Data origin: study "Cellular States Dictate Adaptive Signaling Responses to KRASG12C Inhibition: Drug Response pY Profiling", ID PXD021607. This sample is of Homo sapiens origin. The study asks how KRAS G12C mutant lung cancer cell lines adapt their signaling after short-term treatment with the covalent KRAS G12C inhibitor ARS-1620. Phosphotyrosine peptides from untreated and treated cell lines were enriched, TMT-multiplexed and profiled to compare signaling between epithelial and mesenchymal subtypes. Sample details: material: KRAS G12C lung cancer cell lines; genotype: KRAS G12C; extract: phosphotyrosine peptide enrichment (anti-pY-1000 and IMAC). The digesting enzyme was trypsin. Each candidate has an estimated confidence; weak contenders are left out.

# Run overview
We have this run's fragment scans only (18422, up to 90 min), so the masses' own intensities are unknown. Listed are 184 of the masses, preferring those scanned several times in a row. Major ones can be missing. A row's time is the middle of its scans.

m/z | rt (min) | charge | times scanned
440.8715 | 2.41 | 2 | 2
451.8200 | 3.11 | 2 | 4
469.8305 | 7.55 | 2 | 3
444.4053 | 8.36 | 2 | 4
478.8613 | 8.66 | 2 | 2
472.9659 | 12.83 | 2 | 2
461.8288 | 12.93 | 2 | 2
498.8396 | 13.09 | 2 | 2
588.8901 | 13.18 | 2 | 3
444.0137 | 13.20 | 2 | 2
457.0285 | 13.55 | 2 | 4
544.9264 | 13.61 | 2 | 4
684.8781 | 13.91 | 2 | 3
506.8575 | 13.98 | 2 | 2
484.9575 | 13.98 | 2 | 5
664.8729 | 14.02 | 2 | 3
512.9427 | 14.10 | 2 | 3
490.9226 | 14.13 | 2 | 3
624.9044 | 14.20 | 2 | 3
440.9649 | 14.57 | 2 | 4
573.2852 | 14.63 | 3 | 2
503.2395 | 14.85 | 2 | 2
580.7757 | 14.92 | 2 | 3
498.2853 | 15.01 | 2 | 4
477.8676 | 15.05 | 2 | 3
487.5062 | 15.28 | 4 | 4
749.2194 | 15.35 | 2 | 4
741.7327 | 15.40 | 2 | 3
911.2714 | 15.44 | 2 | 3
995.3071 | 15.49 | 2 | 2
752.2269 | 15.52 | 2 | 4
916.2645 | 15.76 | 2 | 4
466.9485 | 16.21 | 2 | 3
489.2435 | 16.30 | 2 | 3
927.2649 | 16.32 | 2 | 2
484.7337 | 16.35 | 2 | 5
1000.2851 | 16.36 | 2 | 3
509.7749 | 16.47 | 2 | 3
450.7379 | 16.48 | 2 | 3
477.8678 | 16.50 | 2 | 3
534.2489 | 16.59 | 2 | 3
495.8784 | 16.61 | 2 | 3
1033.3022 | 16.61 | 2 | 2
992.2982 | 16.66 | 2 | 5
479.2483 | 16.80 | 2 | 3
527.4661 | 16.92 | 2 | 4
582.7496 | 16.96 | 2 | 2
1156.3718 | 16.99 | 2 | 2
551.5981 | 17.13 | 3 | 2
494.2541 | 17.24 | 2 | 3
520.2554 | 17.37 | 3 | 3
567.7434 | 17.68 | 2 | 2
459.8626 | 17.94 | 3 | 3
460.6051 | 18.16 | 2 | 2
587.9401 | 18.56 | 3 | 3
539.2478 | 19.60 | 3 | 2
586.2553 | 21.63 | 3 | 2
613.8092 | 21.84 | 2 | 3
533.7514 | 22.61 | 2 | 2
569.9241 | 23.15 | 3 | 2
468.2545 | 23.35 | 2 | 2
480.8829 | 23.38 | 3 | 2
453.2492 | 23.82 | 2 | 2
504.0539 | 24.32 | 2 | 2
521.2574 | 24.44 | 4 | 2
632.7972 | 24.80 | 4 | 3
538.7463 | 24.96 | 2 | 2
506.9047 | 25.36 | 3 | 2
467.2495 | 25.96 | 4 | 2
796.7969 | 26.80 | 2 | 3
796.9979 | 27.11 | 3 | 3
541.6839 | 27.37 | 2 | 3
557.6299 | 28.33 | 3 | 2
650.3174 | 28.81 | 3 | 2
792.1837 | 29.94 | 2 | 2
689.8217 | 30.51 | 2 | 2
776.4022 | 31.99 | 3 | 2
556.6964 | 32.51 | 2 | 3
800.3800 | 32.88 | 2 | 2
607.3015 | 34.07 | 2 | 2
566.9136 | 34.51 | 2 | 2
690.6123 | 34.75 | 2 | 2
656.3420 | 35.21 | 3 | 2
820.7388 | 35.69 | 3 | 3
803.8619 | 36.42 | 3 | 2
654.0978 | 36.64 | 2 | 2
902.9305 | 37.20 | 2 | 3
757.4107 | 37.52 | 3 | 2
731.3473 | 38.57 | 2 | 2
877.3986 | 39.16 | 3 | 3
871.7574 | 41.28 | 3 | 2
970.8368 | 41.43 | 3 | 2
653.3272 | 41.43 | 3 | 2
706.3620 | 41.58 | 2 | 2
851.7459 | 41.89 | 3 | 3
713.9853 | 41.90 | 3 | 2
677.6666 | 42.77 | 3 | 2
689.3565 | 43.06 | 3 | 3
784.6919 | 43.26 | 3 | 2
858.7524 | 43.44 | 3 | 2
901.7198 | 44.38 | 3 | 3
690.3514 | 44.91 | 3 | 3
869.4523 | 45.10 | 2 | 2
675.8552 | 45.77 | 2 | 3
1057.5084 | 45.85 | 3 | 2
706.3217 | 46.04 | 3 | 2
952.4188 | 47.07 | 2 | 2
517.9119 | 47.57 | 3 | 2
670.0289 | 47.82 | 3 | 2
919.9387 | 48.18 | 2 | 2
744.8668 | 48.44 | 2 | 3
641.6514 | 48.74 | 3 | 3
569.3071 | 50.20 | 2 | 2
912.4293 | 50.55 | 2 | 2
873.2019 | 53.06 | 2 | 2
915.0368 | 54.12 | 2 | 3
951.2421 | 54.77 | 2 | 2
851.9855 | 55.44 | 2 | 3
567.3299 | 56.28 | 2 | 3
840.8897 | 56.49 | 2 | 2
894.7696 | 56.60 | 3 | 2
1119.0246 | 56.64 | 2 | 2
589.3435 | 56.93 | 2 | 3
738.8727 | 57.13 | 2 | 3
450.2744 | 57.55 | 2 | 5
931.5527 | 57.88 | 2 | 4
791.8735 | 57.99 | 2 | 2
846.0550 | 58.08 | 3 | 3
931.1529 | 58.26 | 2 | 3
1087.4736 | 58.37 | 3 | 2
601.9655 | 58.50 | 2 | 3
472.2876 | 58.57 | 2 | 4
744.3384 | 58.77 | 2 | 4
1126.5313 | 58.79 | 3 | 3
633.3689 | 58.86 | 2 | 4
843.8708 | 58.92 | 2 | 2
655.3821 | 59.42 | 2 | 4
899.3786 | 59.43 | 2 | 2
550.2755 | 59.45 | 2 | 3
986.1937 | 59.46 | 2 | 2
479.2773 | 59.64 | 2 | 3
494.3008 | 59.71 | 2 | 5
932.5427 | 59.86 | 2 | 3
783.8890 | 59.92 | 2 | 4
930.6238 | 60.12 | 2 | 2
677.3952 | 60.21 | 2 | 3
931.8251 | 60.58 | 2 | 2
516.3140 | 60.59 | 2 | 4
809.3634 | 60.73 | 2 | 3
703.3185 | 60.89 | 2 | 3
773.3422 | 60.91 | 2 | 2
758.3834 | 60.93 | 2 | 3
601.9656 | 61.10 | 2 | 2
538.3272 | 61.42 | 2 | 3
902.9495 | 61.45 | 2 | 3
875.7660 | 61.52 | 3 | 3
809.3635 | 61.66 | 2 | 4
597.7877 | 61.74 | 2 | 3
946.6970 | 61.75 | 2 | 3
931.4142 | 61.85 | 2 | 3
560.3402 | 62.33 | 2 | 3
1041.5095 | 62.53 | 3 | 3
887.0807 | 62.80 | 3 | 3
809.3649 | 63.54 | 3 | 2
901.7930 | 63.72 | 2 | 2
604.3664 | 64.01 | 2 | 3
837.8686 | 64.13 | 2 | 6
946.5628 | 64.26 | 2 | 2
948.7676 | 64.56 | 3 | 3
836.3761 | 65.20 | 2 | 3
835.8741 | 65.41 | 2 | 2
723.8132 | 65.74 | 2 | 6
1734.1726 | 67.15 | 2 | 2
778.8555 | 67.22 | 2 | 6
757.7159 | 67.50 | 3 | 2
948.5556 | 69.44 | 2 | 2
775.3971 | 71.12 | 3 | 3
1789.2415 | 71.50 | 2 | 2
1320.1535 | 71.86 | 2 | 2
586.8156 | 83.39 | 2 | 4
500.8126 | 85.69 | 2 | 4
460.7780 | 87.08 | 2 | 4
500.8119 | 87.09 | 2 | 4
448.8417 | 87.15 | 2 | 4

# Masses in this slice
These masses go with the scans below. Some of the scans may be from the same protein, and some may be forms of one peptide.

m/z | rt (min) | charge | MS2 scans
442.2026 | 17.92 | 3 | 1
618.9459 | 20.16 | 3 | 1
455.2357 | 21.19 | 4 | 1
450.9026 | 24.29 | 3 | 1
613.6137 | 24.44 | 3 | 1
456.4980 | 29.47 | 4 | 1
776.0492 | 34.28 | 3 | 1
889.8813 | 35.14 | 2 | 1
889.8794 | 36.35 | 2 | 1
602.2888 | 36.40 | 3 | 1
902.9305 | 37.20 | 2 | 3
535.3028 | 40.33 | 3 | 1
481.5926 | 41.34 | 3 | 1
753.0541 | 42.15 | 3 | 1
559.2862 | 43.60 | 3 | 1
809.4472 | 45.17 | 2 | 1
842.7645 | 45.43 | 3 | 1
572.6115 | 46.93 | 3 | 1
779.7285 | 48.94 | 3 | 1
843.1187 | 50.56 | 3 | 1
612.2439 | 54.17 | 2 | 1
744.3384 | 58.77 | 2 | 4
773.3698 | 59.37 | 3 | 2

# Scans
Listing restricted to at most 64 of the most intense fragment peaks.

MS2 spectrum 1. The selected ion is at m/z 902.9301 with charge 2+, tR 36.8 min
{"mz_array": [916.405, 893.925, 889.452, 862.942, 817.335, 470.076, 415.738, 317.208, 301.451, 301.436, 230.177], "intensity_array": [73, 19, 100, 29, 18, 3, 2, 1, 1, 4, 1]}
Matches:
* [TMT6plex]-SY[Phospho]EQVPPQGFTSR, probable
Identified fragments:
mz,ion
317.208,b1+
817.335,b4+
889.452,y8+
893.925,prec-H2O++
916.405,b5+

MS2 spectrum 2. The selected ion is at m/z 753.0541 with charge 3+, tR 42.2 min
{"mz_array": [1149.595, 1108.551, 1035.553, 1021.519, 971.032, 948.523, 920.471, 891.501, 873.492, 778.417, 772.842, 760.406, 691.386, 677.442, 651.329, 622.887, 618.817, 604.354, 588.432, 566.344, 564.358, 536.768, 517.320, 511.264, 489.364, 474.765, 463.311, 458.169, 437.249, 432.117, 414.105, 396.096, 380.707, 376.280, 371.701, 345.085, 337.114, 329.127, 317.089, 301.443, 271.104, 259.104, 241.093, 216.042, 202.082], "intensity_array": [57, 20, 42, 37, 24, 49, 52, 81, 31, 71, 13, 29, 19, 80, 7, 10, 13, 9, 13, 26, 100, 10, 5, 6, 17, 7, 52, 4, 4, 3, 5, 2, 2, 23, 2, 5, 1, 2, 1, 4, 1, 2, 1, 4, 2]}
Matches:
* [TMT6plex]-SLSSSSIGSNSTY[Phospho]LTSK[TMT6plex], confident
Identified fragments:
mz,ion
202.082,SN internal
216.042,imm. Y(ph)
241.093,GSN-H2O internal
259.104,GSN internal
317.089,TY[Phospho]-CO internal
345.085,TY[Phospho] internal
376.280,y1+
414.105,STY[Phospho]-H2O internal
432.117,STY[Phospho] internal
458.169,TY[Phospho]L internal
463.311,y2+
511.264,y6++
517.320,b3+
564.358,y3+
604.354,b4+
677.442,y4+
691.386,b5+
760.406,b6-H2O+
778.417,b6+
873.492,b7-H2O+
891.501,b7+
920.471,y5+
948.523,b8+
1021.519,y6+
1035.553,b9+
1108.551,y7+
1149.595,b10+

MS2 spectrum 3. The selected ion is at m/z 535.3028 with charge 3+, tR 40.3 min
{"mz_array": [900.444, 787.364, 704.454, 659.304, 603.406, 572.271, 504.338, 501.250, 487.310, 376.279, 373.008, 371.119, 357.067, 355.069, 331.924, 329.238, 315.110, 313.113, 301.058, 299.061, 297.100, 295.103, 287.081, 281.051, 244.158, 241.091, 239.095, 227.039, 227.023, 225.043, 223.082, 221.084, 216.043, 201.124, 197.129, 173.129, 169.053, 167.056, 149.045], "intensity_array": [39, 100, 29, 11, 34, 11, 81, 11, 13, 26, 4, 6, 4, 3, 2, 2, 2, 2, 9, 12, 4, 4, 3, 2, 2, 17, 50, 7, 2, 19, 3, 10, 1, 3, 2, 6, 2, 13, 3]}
Matches:
* [TMT6plex]-VY[Phospho]SQITVQK[TMT6plex], confident
Identified fragments:
mz,ion
173.129,TV-CO internal
201.124,TV internal
216.043,imm. Y(ph)
244.158,y2-NH3++
329.238,b1+
376.279,y1+
487.310,y2-NH3+
504.338,y2+
572.271,b2+
603.406,y3+
659.304,b3+
704.454,y4+
787.364,b4+
900.444,b5+

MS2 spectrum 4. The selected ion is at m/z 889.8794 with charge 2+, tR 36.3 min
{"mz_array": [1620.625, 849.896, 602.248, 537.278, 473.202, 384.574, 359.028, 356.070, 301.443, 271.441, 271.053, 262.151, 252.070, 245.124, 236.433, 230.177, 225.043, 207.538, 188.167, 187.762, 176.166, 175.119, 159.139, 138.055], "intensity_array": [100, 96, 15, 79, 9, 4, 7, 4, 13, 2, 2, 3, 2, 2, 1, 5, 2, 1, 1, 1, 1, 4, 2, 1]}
Matches:
* [TMT6plex]-Y[Phospho]ESSSYTDQFSR, probable
Identified fragments:
mz,ion
175.119,y1+
245.124,y2-NH3+
262.151,y2+
473.202,b1+
537.278,y4+
602.248,b2+

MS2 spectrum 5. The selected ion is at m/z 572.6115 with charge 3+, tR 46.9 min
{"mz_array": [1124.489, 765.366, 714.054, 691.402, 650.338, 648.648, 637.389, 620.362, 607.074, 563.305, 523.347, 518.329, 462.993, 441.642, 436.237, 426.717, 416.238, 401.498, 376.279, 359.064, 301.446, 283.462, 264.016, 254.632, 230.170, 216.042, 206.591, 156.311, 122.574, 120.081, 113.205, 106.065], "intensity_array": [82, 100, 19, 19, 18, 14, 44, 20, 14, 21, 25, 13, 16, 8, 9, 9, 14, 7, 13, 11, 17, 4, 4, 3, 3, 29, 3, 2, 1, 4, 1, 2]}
Matches:
* [TMT6plex]-DAFSDY[Phospho]ANFK[TMT6plex], confident
Identified fragments:
mz,ion
120.081,imm. F
216.042,imm. Y(ph)
230.170,intact tag
359.064,DY[Phospho] internal
376.279,y1+
416.238,b2+
523.347,y2+
563.305,b3+
620.362,y3-NH3+
637.389,y3+
650.338,b4+
691.402,y4-NH3+
765.366,b5+

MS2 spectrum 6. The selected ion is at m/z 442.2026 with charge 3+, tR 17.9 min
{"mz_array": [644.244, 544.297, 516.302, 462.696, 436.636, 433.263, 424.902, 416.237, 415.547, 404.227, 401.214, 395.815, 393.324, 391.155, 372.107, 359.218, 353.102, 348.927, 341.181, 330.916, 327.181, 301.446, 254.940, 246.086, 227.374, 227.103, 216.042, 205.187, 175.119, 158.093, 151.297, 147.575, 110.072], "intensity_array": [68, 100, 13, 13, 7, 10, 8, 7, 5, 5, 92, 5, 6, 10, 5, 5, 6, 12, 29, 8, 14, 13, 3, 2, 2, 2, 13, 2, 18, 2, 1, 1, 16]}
Matches:
* [TMT6plex]-EGQHY[Phospho]PER, confident
Identified fragments:
mz,ion
110.072,imm. H
158.093,y1-NH3+
175.119,y1+
216.042,imm. Y(ph)
227.103,PE internal
341.181,b4++
359.218,b1+
391.155,y5++
401.214,y3+
416.237,b2+
462.696,b5++
516.302,a3+
544.297,b3+
644.244,y4+

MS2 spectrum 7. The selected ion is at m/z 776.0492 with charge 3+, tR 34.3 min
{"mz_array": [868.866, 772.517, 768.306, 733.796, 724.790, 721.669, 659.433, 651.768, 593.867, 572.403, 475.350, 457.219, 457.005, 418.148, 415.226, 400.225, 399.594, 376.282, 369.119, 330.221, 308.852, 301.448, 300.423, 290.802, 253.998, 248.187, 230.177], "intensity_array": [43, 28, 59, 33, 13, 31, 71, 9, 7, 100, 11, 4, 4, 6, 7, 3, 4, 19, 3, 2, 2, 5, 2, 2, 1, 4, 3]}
Matches:
* [TMT6plex]-RDY[Phospho]TGC[Carbamidomethyl]STSESLSPVK[TMT6plex] at M+1, possible
* [TMT6plex]-RDYTGC[Carbamidomethyl]ST[Phospho]SESLSPVK[TMT6plex] at M+1, unlikely
* [TMT6plex]-RDYTGC[Carbamidomethyl]STS[Phospho]ESLSPVK[TMT6plex] at M+1, unlikely
* [TMT6plex]-RDYTGC[Carbamidomethyl]S[Phospho]TSESLSPVK[TMT6plex] at M+1, unlikely
Identified fragments, assuming the first:
mz,ion
330.221,y4++
376.282,y1+
475.350,y2+
572.403,y3+
659.433,y4+
724.790,b10-H2O++
733.796,b10++
768.306,b11-H2O++
772.517,y5+
868.866,b13-NH3++

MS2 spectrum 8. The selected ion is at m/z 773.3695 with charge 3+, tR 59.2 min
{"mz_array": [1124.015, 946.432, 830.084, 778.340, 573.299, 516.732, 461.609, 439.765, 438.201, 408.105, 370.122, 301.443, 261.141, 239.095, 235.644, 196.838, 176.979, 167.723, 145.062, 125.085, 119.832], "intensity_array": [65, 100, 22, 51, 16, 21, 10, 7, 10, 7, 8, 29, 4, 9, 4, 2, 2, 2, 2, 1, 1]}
Matches:
* [TMT6plex]-GTY[Phospho]FPAILNPPPS[Phospho]PATER at M+1, possible
Identified fragments:
mz,ion
573.299,y5+
778.340,b4+
946.432,b6+

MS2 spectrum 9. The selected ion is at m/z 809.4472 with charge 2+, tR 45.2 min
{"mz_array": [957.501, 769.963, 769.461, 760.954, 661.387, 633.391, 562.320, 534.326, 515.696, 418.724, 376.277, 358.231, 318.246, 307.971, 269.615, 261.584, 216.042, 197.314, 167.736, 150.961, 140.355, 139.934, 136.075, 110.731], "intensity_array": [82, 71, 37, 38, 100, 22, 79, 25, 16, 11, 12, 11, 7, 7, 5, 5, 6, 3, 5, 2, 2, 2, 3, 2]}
Matches:
* [TMT6plex]-QGFVPAAY[Phospho]VK[TMT6plex], probable
Identified fragments:
mz,ion
136.075,imm. Y
216.042,imm. Y(ph)
358.231,b1+
376.277,y1+
534.326,a3+
562.320,b3+
633.391,a4+
661.387,b4+
957.501,y6+

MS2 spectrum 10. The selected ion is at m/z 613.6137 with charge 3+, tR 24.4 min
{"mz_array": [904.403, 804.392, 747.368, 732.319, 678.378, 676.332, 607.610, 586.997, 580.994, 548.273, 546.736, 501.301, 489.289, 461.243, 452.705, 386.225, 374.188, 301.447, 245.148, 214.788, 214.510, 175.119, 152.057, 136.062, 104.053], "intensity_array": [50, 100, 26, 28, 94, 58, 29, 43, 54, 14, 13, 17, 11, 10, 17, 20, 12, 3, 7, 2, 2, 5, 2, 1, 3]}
Matches:
* [TMT6plex]-C[Carbamidomethyl]ASQAGMTAY[Phospho]GTRR, confident
Identified fragments:
mz,ion
104.053,imm. M
175.119,y1+
245.148,y4++
452.705,y7++
461.243,b2+
489.289,y4+
546.736,y9++
548.273,b3+
607.610,prec-H2O+++
676.332,b4+
732.319,y5+
747.368,b5+
804.392,b6+
904.403,y7+

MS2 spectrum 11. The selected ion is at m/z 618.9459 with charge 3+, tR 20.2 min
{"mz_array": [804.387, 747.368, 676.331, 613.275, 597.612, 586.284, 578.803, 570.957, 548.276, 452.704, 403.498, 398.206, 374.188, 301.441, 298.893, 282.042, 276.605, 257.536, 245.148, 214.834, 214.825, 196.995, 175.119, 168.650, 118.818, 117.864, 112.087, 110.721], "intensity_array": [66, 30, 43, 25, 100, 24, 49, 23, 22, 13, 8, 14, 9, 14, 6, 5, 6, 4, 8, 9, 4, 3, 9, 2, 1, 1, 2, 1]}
Relative to scan 10, the neutral mass is about 16.00 Da heavier. Recurring here: scan 10's b3+, b4+, b5+, b6+, y1+, y4++ and y7++.
Matches:
* [TMT6plex]-C[Carbamidomethyl]ASQAGM[Oxidation]TAY[Phospho]GTRR, probable
* [TMT6plex]-C[Carbamidomethyl]ASQAGM[Oxidation]T[Phospho]AYGTRR, unlikely
Identified fragments, assuming the first:
mz,ion
112.087,imm. R-NH3
175.119,y1+
245.148,y4++
452.704,y7++
548.276,b3+
586.284,prec-H3PO4+++
597.612,prec-CH4SO+++
613.275,prec-NH3+++
676.331,b4+
747.368,b5+
804.387,b6+

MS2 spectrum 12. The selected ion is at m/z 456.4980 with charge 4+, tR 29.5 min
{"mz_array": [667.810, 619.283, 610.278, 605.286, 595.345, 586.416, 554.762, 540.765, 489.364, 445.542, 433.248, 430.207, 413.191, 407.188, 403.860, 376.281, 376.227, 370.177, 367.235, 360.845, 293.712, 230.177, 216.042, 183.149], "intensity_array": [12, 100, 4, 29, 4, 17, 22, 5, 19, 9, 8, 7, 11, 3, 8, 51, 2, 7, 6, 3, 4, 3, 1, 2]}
Matches:
* [TMT6plex]-HIDRNY[Phospho]EPLK[TMT6plex], confident
Identified fragments:
mz,ion
216.042,imm. Y(ph)
293.712,y3++
367.235,b1+
370.177,b6+++
376.227,b4++
376.281,y1+
413.191,b7+++
433.248,b5++
445.542,b8+++
489.364,y2+
554.762,b6++
586.416,y3+
595.345,b3+
610.278,b7-H2O++
619.283,b7++
667.810,b8++

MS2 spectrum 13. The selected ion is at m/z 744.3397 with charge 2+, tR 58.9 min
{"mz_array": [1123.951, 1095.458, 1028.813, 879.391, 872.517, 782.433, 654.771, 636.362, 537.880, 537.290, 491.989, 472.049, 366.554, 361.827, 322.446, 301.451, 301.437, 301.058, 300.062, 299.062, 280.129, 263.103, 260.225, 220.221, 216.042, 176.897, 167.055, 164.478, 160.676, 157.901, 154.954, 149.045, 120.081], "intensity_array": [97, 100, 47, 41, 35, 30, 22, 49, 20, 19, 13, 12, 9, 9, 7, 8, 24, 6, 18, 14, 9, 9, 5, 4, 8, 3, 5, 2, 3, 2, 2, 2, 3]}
Matches:
* [TMT6plex]-SGYVY[Phospho]SELNF, confident
Identified fragments:
mz,ion
120.081,imm. F
216.042,imm. Y(ph)
263.103,y2-NH3+
280.129,y2+
537.290,b3+
636.362,b4+
879.391,b5+
1095.458,b7+

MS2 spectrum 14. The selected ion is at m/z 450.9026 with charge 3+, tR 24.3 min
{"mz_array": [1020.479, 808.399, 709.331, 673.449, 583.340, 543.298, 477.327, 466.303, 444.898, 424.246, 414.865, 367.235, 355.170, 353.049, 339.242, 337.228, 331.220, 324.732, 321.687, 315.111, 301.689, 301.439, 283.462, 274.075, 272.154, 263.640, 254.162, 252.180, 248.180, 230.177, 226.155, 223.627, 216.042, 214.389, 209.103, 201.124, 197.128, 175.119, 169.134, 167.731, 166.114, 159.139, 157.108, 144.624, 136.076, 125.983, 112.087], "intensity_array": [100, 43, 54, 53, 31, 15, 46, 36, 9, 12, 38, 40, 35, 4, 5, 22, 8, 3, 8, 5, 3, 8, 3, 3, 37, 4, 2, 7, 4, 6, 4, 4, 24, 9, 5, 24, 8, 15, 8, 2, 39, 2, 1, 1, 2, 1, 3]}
Matches:
* [TMT6plex]-HVY[Phospho]VPDRR, confident
Identified fragments:
mz,ion
112.087,imm. R-NH3
136.076,imm. Y
157.108,y1-H2O+
166.114,y2++
169.134,VP-CO internal
175.119,y1+
197.128,VP internal
216.042,imm. Y(ph)
223.627,y3++
263.640,y4-NH3++
272.154,y4++
321.687,y5++
331.220,y2+
355.170,b3++
367.235,b1+
444.898,prec-H2O+++
466.303,b2+
543.298,y4+
709.331,b3+
808.399,b4+
1020.479,b6+

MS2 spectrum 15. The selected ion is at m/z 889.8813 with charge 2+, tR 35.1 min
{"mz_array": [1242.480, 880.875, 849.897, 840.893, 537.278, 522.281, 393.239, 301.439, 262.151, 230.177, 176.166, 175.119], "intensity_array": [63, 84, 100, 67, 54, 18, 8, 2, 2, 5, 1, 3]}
The same precursor as scan 4. A modification may sit on another residue here, which would move the fragments between the two sites. Shared peaks include scan 4's y1+, y2+ and y4+.
Matches:
* [TMT6plex]-YESSSY[Phospho]TDQFSR, likely
* [TMT6plex]-YES[Phospho]SSYTDQFSR, unlikely
* [TMT6plex]-YESS[Phospho]SYTDQFSR, unlikely
Identified fragments, assuming the first:
mz,ion
175.119,y1+
262.151,y2+
393.239,b1+
522.281,b2+
537.278,y4+
840.893,prec-H3PO4++
880.875,prec-H2O++
1242.480,b8+

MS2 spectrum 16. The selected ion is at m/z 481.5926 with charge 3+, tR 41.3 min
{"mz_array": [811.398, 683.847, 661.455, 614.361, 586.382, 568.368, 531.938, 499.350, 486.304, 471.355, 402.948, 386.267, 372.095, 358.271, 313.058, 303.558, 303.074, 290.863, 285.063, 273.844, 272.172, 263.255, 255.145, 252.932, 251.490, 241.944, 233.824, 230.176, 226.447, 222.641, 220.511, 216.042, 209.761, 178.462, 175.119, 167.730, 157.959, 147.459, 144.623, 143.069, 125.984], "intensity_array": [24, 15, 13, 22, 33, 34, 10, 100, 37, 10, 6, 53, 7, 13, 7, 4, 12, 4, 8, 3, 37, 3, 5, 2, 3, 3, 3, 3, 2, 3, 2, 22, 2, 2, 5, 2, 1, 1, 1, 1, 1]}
Matches:
* [TMT6plex]-GVISY[Phospho]QTLPR, confident
Identified fragments:
mz,ion
175.119,y1+
216.042,imm. Y(ph)
255.145,y2-NH3+
272.172,y2+
358.271,a2+
372.095,Y[Phospho]Q internal
386.267,b2+
471.355,a3+
486.304,y4+
499.350,b3+
568.368,b4-H2O+
586.382,b4+
614.361,y5+
811.398,b5-H2O+

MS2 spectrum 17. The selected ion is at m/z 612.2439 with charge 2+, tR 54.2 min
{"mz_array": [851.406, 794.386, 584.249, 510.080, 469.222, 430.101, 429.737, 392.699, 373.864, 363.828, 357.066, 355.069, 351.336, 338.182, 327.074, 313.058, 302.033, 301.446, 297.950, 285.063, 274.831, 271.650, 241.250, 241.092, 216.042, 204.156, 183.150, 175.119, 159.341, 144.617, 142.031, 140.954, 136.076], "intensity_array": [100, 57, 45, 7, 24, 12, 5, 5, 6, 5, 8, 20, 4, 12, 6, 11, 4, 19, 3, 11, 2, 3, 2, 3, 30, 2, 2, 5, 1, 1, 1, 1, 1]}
Matches:
* [Acetyl]-SY[Phospho]GPLDMYR, confident
Identified fragments:
mz,ion
136.076,imm. Y
175.119,y1+
216.042,imm. Y(ph)
338.182,y2+
355.069,b2-H2O+
430.101,b3+
469.222,y3+
584.249,y4+
794.386,y6+
851.406,y7+

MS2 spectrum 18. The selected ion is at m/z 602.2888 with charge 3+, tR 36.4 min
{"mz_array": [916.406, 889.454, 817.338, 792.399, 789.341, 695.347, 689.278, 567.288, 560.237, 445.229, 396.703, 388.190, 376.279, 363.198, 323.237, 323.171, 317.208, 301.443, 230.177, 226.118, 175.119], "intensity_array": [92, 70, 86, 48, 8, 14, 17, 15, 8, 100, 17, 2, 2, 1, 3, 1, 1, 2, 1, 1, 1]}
The same neutral mass as scan 1, at another charge and at about the same time. The peaks in common include that scan's b4+, b5+ and y8+.
Matches:
* [TMT6plex]-SY[Phospho]EQVPPQGFTSR, confident
Identified fragments:
mz,ion
175.119,y1+
226.118,PQ internal
323.171,PPQ internal
363.198,y3+
388.190,y7-NH3++
396.703,y7++
445.229,y8++
560.237,b2+
567.288,y5+
689.278,b3+
695.347,y6+
789.341,a4+
792.399,y7+
817.338,b4+
889.454,y8+
916.406,b5+

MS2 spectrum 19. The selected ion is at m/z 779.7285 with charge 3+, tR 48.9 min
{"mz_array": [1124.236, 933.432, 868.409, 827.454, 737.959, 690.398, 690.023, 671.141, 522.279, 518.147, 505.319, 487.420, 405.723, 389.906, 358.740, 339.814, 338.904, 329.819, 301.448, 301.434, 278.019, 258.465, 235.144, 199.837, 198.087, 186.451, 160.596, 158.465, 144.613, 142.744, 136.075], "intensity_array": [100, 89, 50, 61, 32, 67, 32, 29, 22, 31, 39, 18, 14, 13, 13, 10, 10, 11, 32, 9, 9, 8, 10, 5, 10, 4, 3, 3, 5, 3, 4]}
Matches:
* [TMT6plex]-SYYAINTVYVY[Phospho]GQEK[TMT6plex] at M+1, unlikely
* [TMT6plex]-IQT[Phospho]ESHRVAGEDMLVWR at M+1, unlikely
* [TMT6plex]-IQTES[Phospho]HRVAGEDMLVWR at M+1, unlikely
Identified fragments, assuming the first:
mz,ion
136.075,imm. Y
505.319,y2+
690.398,y4+
827.454,b5+
933.432,y5+

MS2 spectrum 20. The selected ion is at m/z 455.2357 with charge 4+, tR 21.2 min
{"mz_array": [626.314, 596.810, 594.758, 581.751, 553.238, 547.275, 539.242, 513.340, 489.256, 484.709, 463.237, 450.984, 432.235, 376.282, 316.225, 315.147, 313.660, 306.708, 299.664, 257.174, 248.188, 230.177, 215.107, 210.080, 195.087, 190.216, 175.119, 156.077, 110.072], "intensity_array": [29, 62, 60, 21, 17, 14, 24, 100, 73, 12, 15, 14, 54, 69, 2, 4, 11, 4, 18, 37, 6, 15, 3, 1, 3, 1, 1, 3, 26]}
Matches:
* [TMT6plex]-SDGHVY[Phospho]HTVHK[TMT6plex], confident
Identified fragments:
mz,ion
110.072,imm. H
195.087,GH internal
257.174,y2++
306.708,y3++
313.660,b4++
376.282,y1+
432.235,b2+
450.984,prec-NH3++++
484.709,b6++
489.256,b3+
513.340,y2+
547.275,y6++
553.238,b7++
594.758,b8-H2O++
596.810,y7++
626.314,b4+

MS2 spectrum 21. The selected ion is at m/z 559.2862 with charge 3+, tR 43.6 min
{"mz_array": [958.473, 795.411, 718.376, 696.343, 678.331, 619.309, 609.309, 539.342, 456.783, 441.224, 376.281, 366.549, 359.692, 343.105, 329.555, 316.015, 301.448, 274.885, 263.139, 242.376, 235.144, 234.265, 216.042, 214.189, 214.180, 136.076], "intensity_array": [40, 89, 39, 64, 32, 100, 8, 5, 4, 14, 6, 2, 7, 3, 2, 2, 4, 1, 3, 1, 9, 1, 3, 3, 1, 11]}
Matches:
* [TMT6plex]-ESYSVYVY[Phospho]K[TMT6plex], confident
Identified fragments:
mz,ion
136.076,imm. Y
216.042,imm. Y(ph)
235.144,VY-CO internal
263.139,VY internal
343.105,VY[Phospho] internal
359.692,y3++
376.281,y1+
441.224,y4++
609.309,b3+
619.309,y2+
678.331,b4-H2O+
696.343,b4+
718.376,y3+
795.411,b5+
958.473,b6+

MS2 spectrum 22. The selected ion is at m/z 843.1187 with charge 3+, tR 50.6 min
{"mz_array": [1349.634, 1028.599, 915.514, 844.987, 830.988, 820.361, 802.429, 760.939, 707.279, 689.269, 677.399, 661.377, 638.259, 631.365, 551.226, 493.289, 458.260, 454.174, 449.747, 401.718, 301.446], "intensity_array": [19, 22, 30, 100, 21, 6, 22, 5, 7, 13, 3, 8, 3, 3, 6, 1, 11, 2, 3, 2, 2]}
Matches:
* [TMT6plex]-YC[Carbamidomethyl]TVTTLSDGSVVLNGGRSRR, possible
Identified fragments:
mz,ion
401.718,y7++
449.747,y8-NH3++
458.260,y8++
631.365,y5+
802.429,y7+
915.514,y8+

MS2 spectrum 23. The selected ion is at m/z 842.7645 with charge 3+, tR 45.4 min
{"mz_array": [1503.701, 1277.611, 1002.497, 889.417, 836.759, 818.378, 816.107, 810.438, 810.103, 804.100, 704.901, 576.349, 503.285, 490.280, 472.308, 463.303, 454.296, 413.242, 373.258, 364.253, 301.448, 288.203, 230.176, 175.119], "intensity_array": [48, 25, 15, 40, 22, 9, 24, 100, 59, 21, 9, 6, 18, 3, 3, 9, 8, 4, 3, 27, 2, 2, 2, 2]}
Matches:
* [TMT6plex]-AK[TMT6plex]S[Phospho]PTPESSTIASY[Phospho]VTLR, likely
* [TMT6plex]-AK[TMT6plex]SPT[Phospho]PESSTIASY[Phospho]VTLR, unlikely
Identified fragments, assuming the first:
mz,ion
175.119,y1+
288.203,y2+
503.285,b5-H2O++
576.349,b7-H3PO4++
810.103,prec-H3PO4+++
810.438,prec-H3PO4+++ isotope
818.378,y6+
836.759,prec-H2O+++
889.417,y7+
1002.497,y8+
1277.611,y11+
1503.701,y13+

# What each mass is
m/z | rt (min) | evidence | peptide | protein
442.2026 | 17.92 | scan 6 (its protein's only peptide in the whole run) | [TMT6plex]-EGQHY[Phospho]PER | SAFB (rests on one peptide)
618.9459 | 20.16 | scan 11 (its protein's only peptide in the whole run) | [TMT6plex]-C[Carbamidomethyl]ASQAGM[Oxidation]TAY[Phospho]GTRR (site uncertain) | CNN3 (rests on one peptide)
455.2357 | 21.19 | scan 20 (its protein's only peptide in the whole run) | [TMT6plex]-SDGHVY[Phospho]HTVHK[TMT6plex] | SLC20A2 (rests on one peptide)
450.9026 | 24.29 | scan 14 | [TMT6plex]-HVY[Phospho]VPDRR | PLEKHA5
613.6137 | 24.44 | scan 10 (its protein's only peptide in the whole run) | [TMT6plex]-C[Carbamidomethyl]ASQAGMTAY[Phospho]GTRR | CNN3 (rests on one peptide)
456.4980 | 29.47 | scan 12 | [TMT6plex]-HIDRNY[Phospho]EPLK[TMT6plex] | EPS8
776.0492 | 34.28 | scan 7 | [TMT6plex]-RDY[Phospho]TGC[Carbamidomethyl]STSESLSPVK[TMT6plex] at M+1 (uncertain) | MPZL1, if the peptide is right
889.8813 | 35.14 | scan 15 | [TMT6plex]-YESSSY[Phospho]TDQFSR (uncertain) | TJP1, if the peptide is right
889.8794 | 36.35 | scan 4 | [TMT6plex]-Y[Phospho]ESSSYTDQFSR | TJP1
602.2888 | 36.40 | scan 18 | [TMT6plex]-SY[Phospho]EQVPPQGFTSR | TJP1
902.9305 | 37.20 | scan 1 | [TMT6plex]-SY[Phospho]EQVPPQGFTSR | TJP1
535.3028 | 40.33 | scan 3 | [TMT6plex]-VY[Phospho]SQITVQK[TMT6plex] | EPS8
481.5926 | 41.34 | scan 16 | [TMT6plex]-GVISY[Phospho]QTLPR | PLEKHA5
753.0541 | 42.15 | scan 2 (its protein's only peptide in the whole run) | [TMT6plex]-SLSSSSIGSNSTY[Phospho]LTSK[TMT6plex] | ADGRG6 (rests on one peptide)
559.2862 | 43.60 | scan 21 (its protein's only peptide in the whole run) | [TMT6plex]-ESYSVYVY[Phospho]K[TMT6plex] | H2BC5 (or a close relative) (rests on one peptide)
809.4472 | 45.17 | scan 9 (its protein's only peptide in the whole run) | [TMT6plex]-QGFVPAAY[Phospho]VK[TMT6plex] | SPTAN1 (rests on one peptide)
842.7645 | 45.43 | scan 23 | [TMT6plex]-AK[TMT6plex]S[Phospho]PTPESSTIASY[Phospho]VTLR (site uncertain) | PLEKHA5
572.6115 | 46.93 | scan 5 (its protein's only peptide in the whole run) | [TMT6plex]-DAFSDY[Phospho]ANFK[TMT6plex] | PTPRA (rests on one peptide)
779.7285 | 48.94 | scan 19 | [TMT6plex]-SYYAINTVYVY[Phospho]GQEK[TMT6plex] at M+1 (only a guess) | -
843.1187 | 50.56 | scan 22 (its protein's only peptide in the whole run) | [TMT6plex]-YC[Carbamidomethyl]TVTTLSDGSVVLNGGRSRR (uncertain) | DYRK2, if the peptide is right (rests on one peptide)
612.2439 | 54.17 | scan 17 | [Acetyl]-SY[Phospho]GPLDMYR | STX12
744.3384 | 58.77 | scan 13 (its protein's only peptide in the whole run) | [TMT6plex]-SGYVY[Phospho]SELNF | MILR1 (rests on one peptide)
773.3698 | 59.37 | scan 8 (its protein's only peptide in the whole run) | [TMT6plex]-GTY[Phospho]FPAILNPPPS[Phospho]PATER at M+1 (uncertain) | LRP6, if the peptide is right (rests on one peptide)

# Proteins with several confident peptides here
- Scans 1, 4 and 18: 2 peptides of Tight junction protein 1 (TJP1, Q07157). These scans cover residues 1061-1072 and 1198-1210 of its 1748 residues. Scan 15 may belong here too.
- Scans 3 and 12: 2 peptides of Epidermal growth factor receptor kinase substrate 8 (EPS8, Q12929). These scans cover residues 520-529 and 773-781 of its 822 residues.
- Scans 14, 16 and 23: 3 peptides of Pleckstrin homology domain-containing family A member 5 (PLEKHA5, Q9HAU0). These scans cover residues 432-441, 588-595 and 853-870 of its 1116 residues.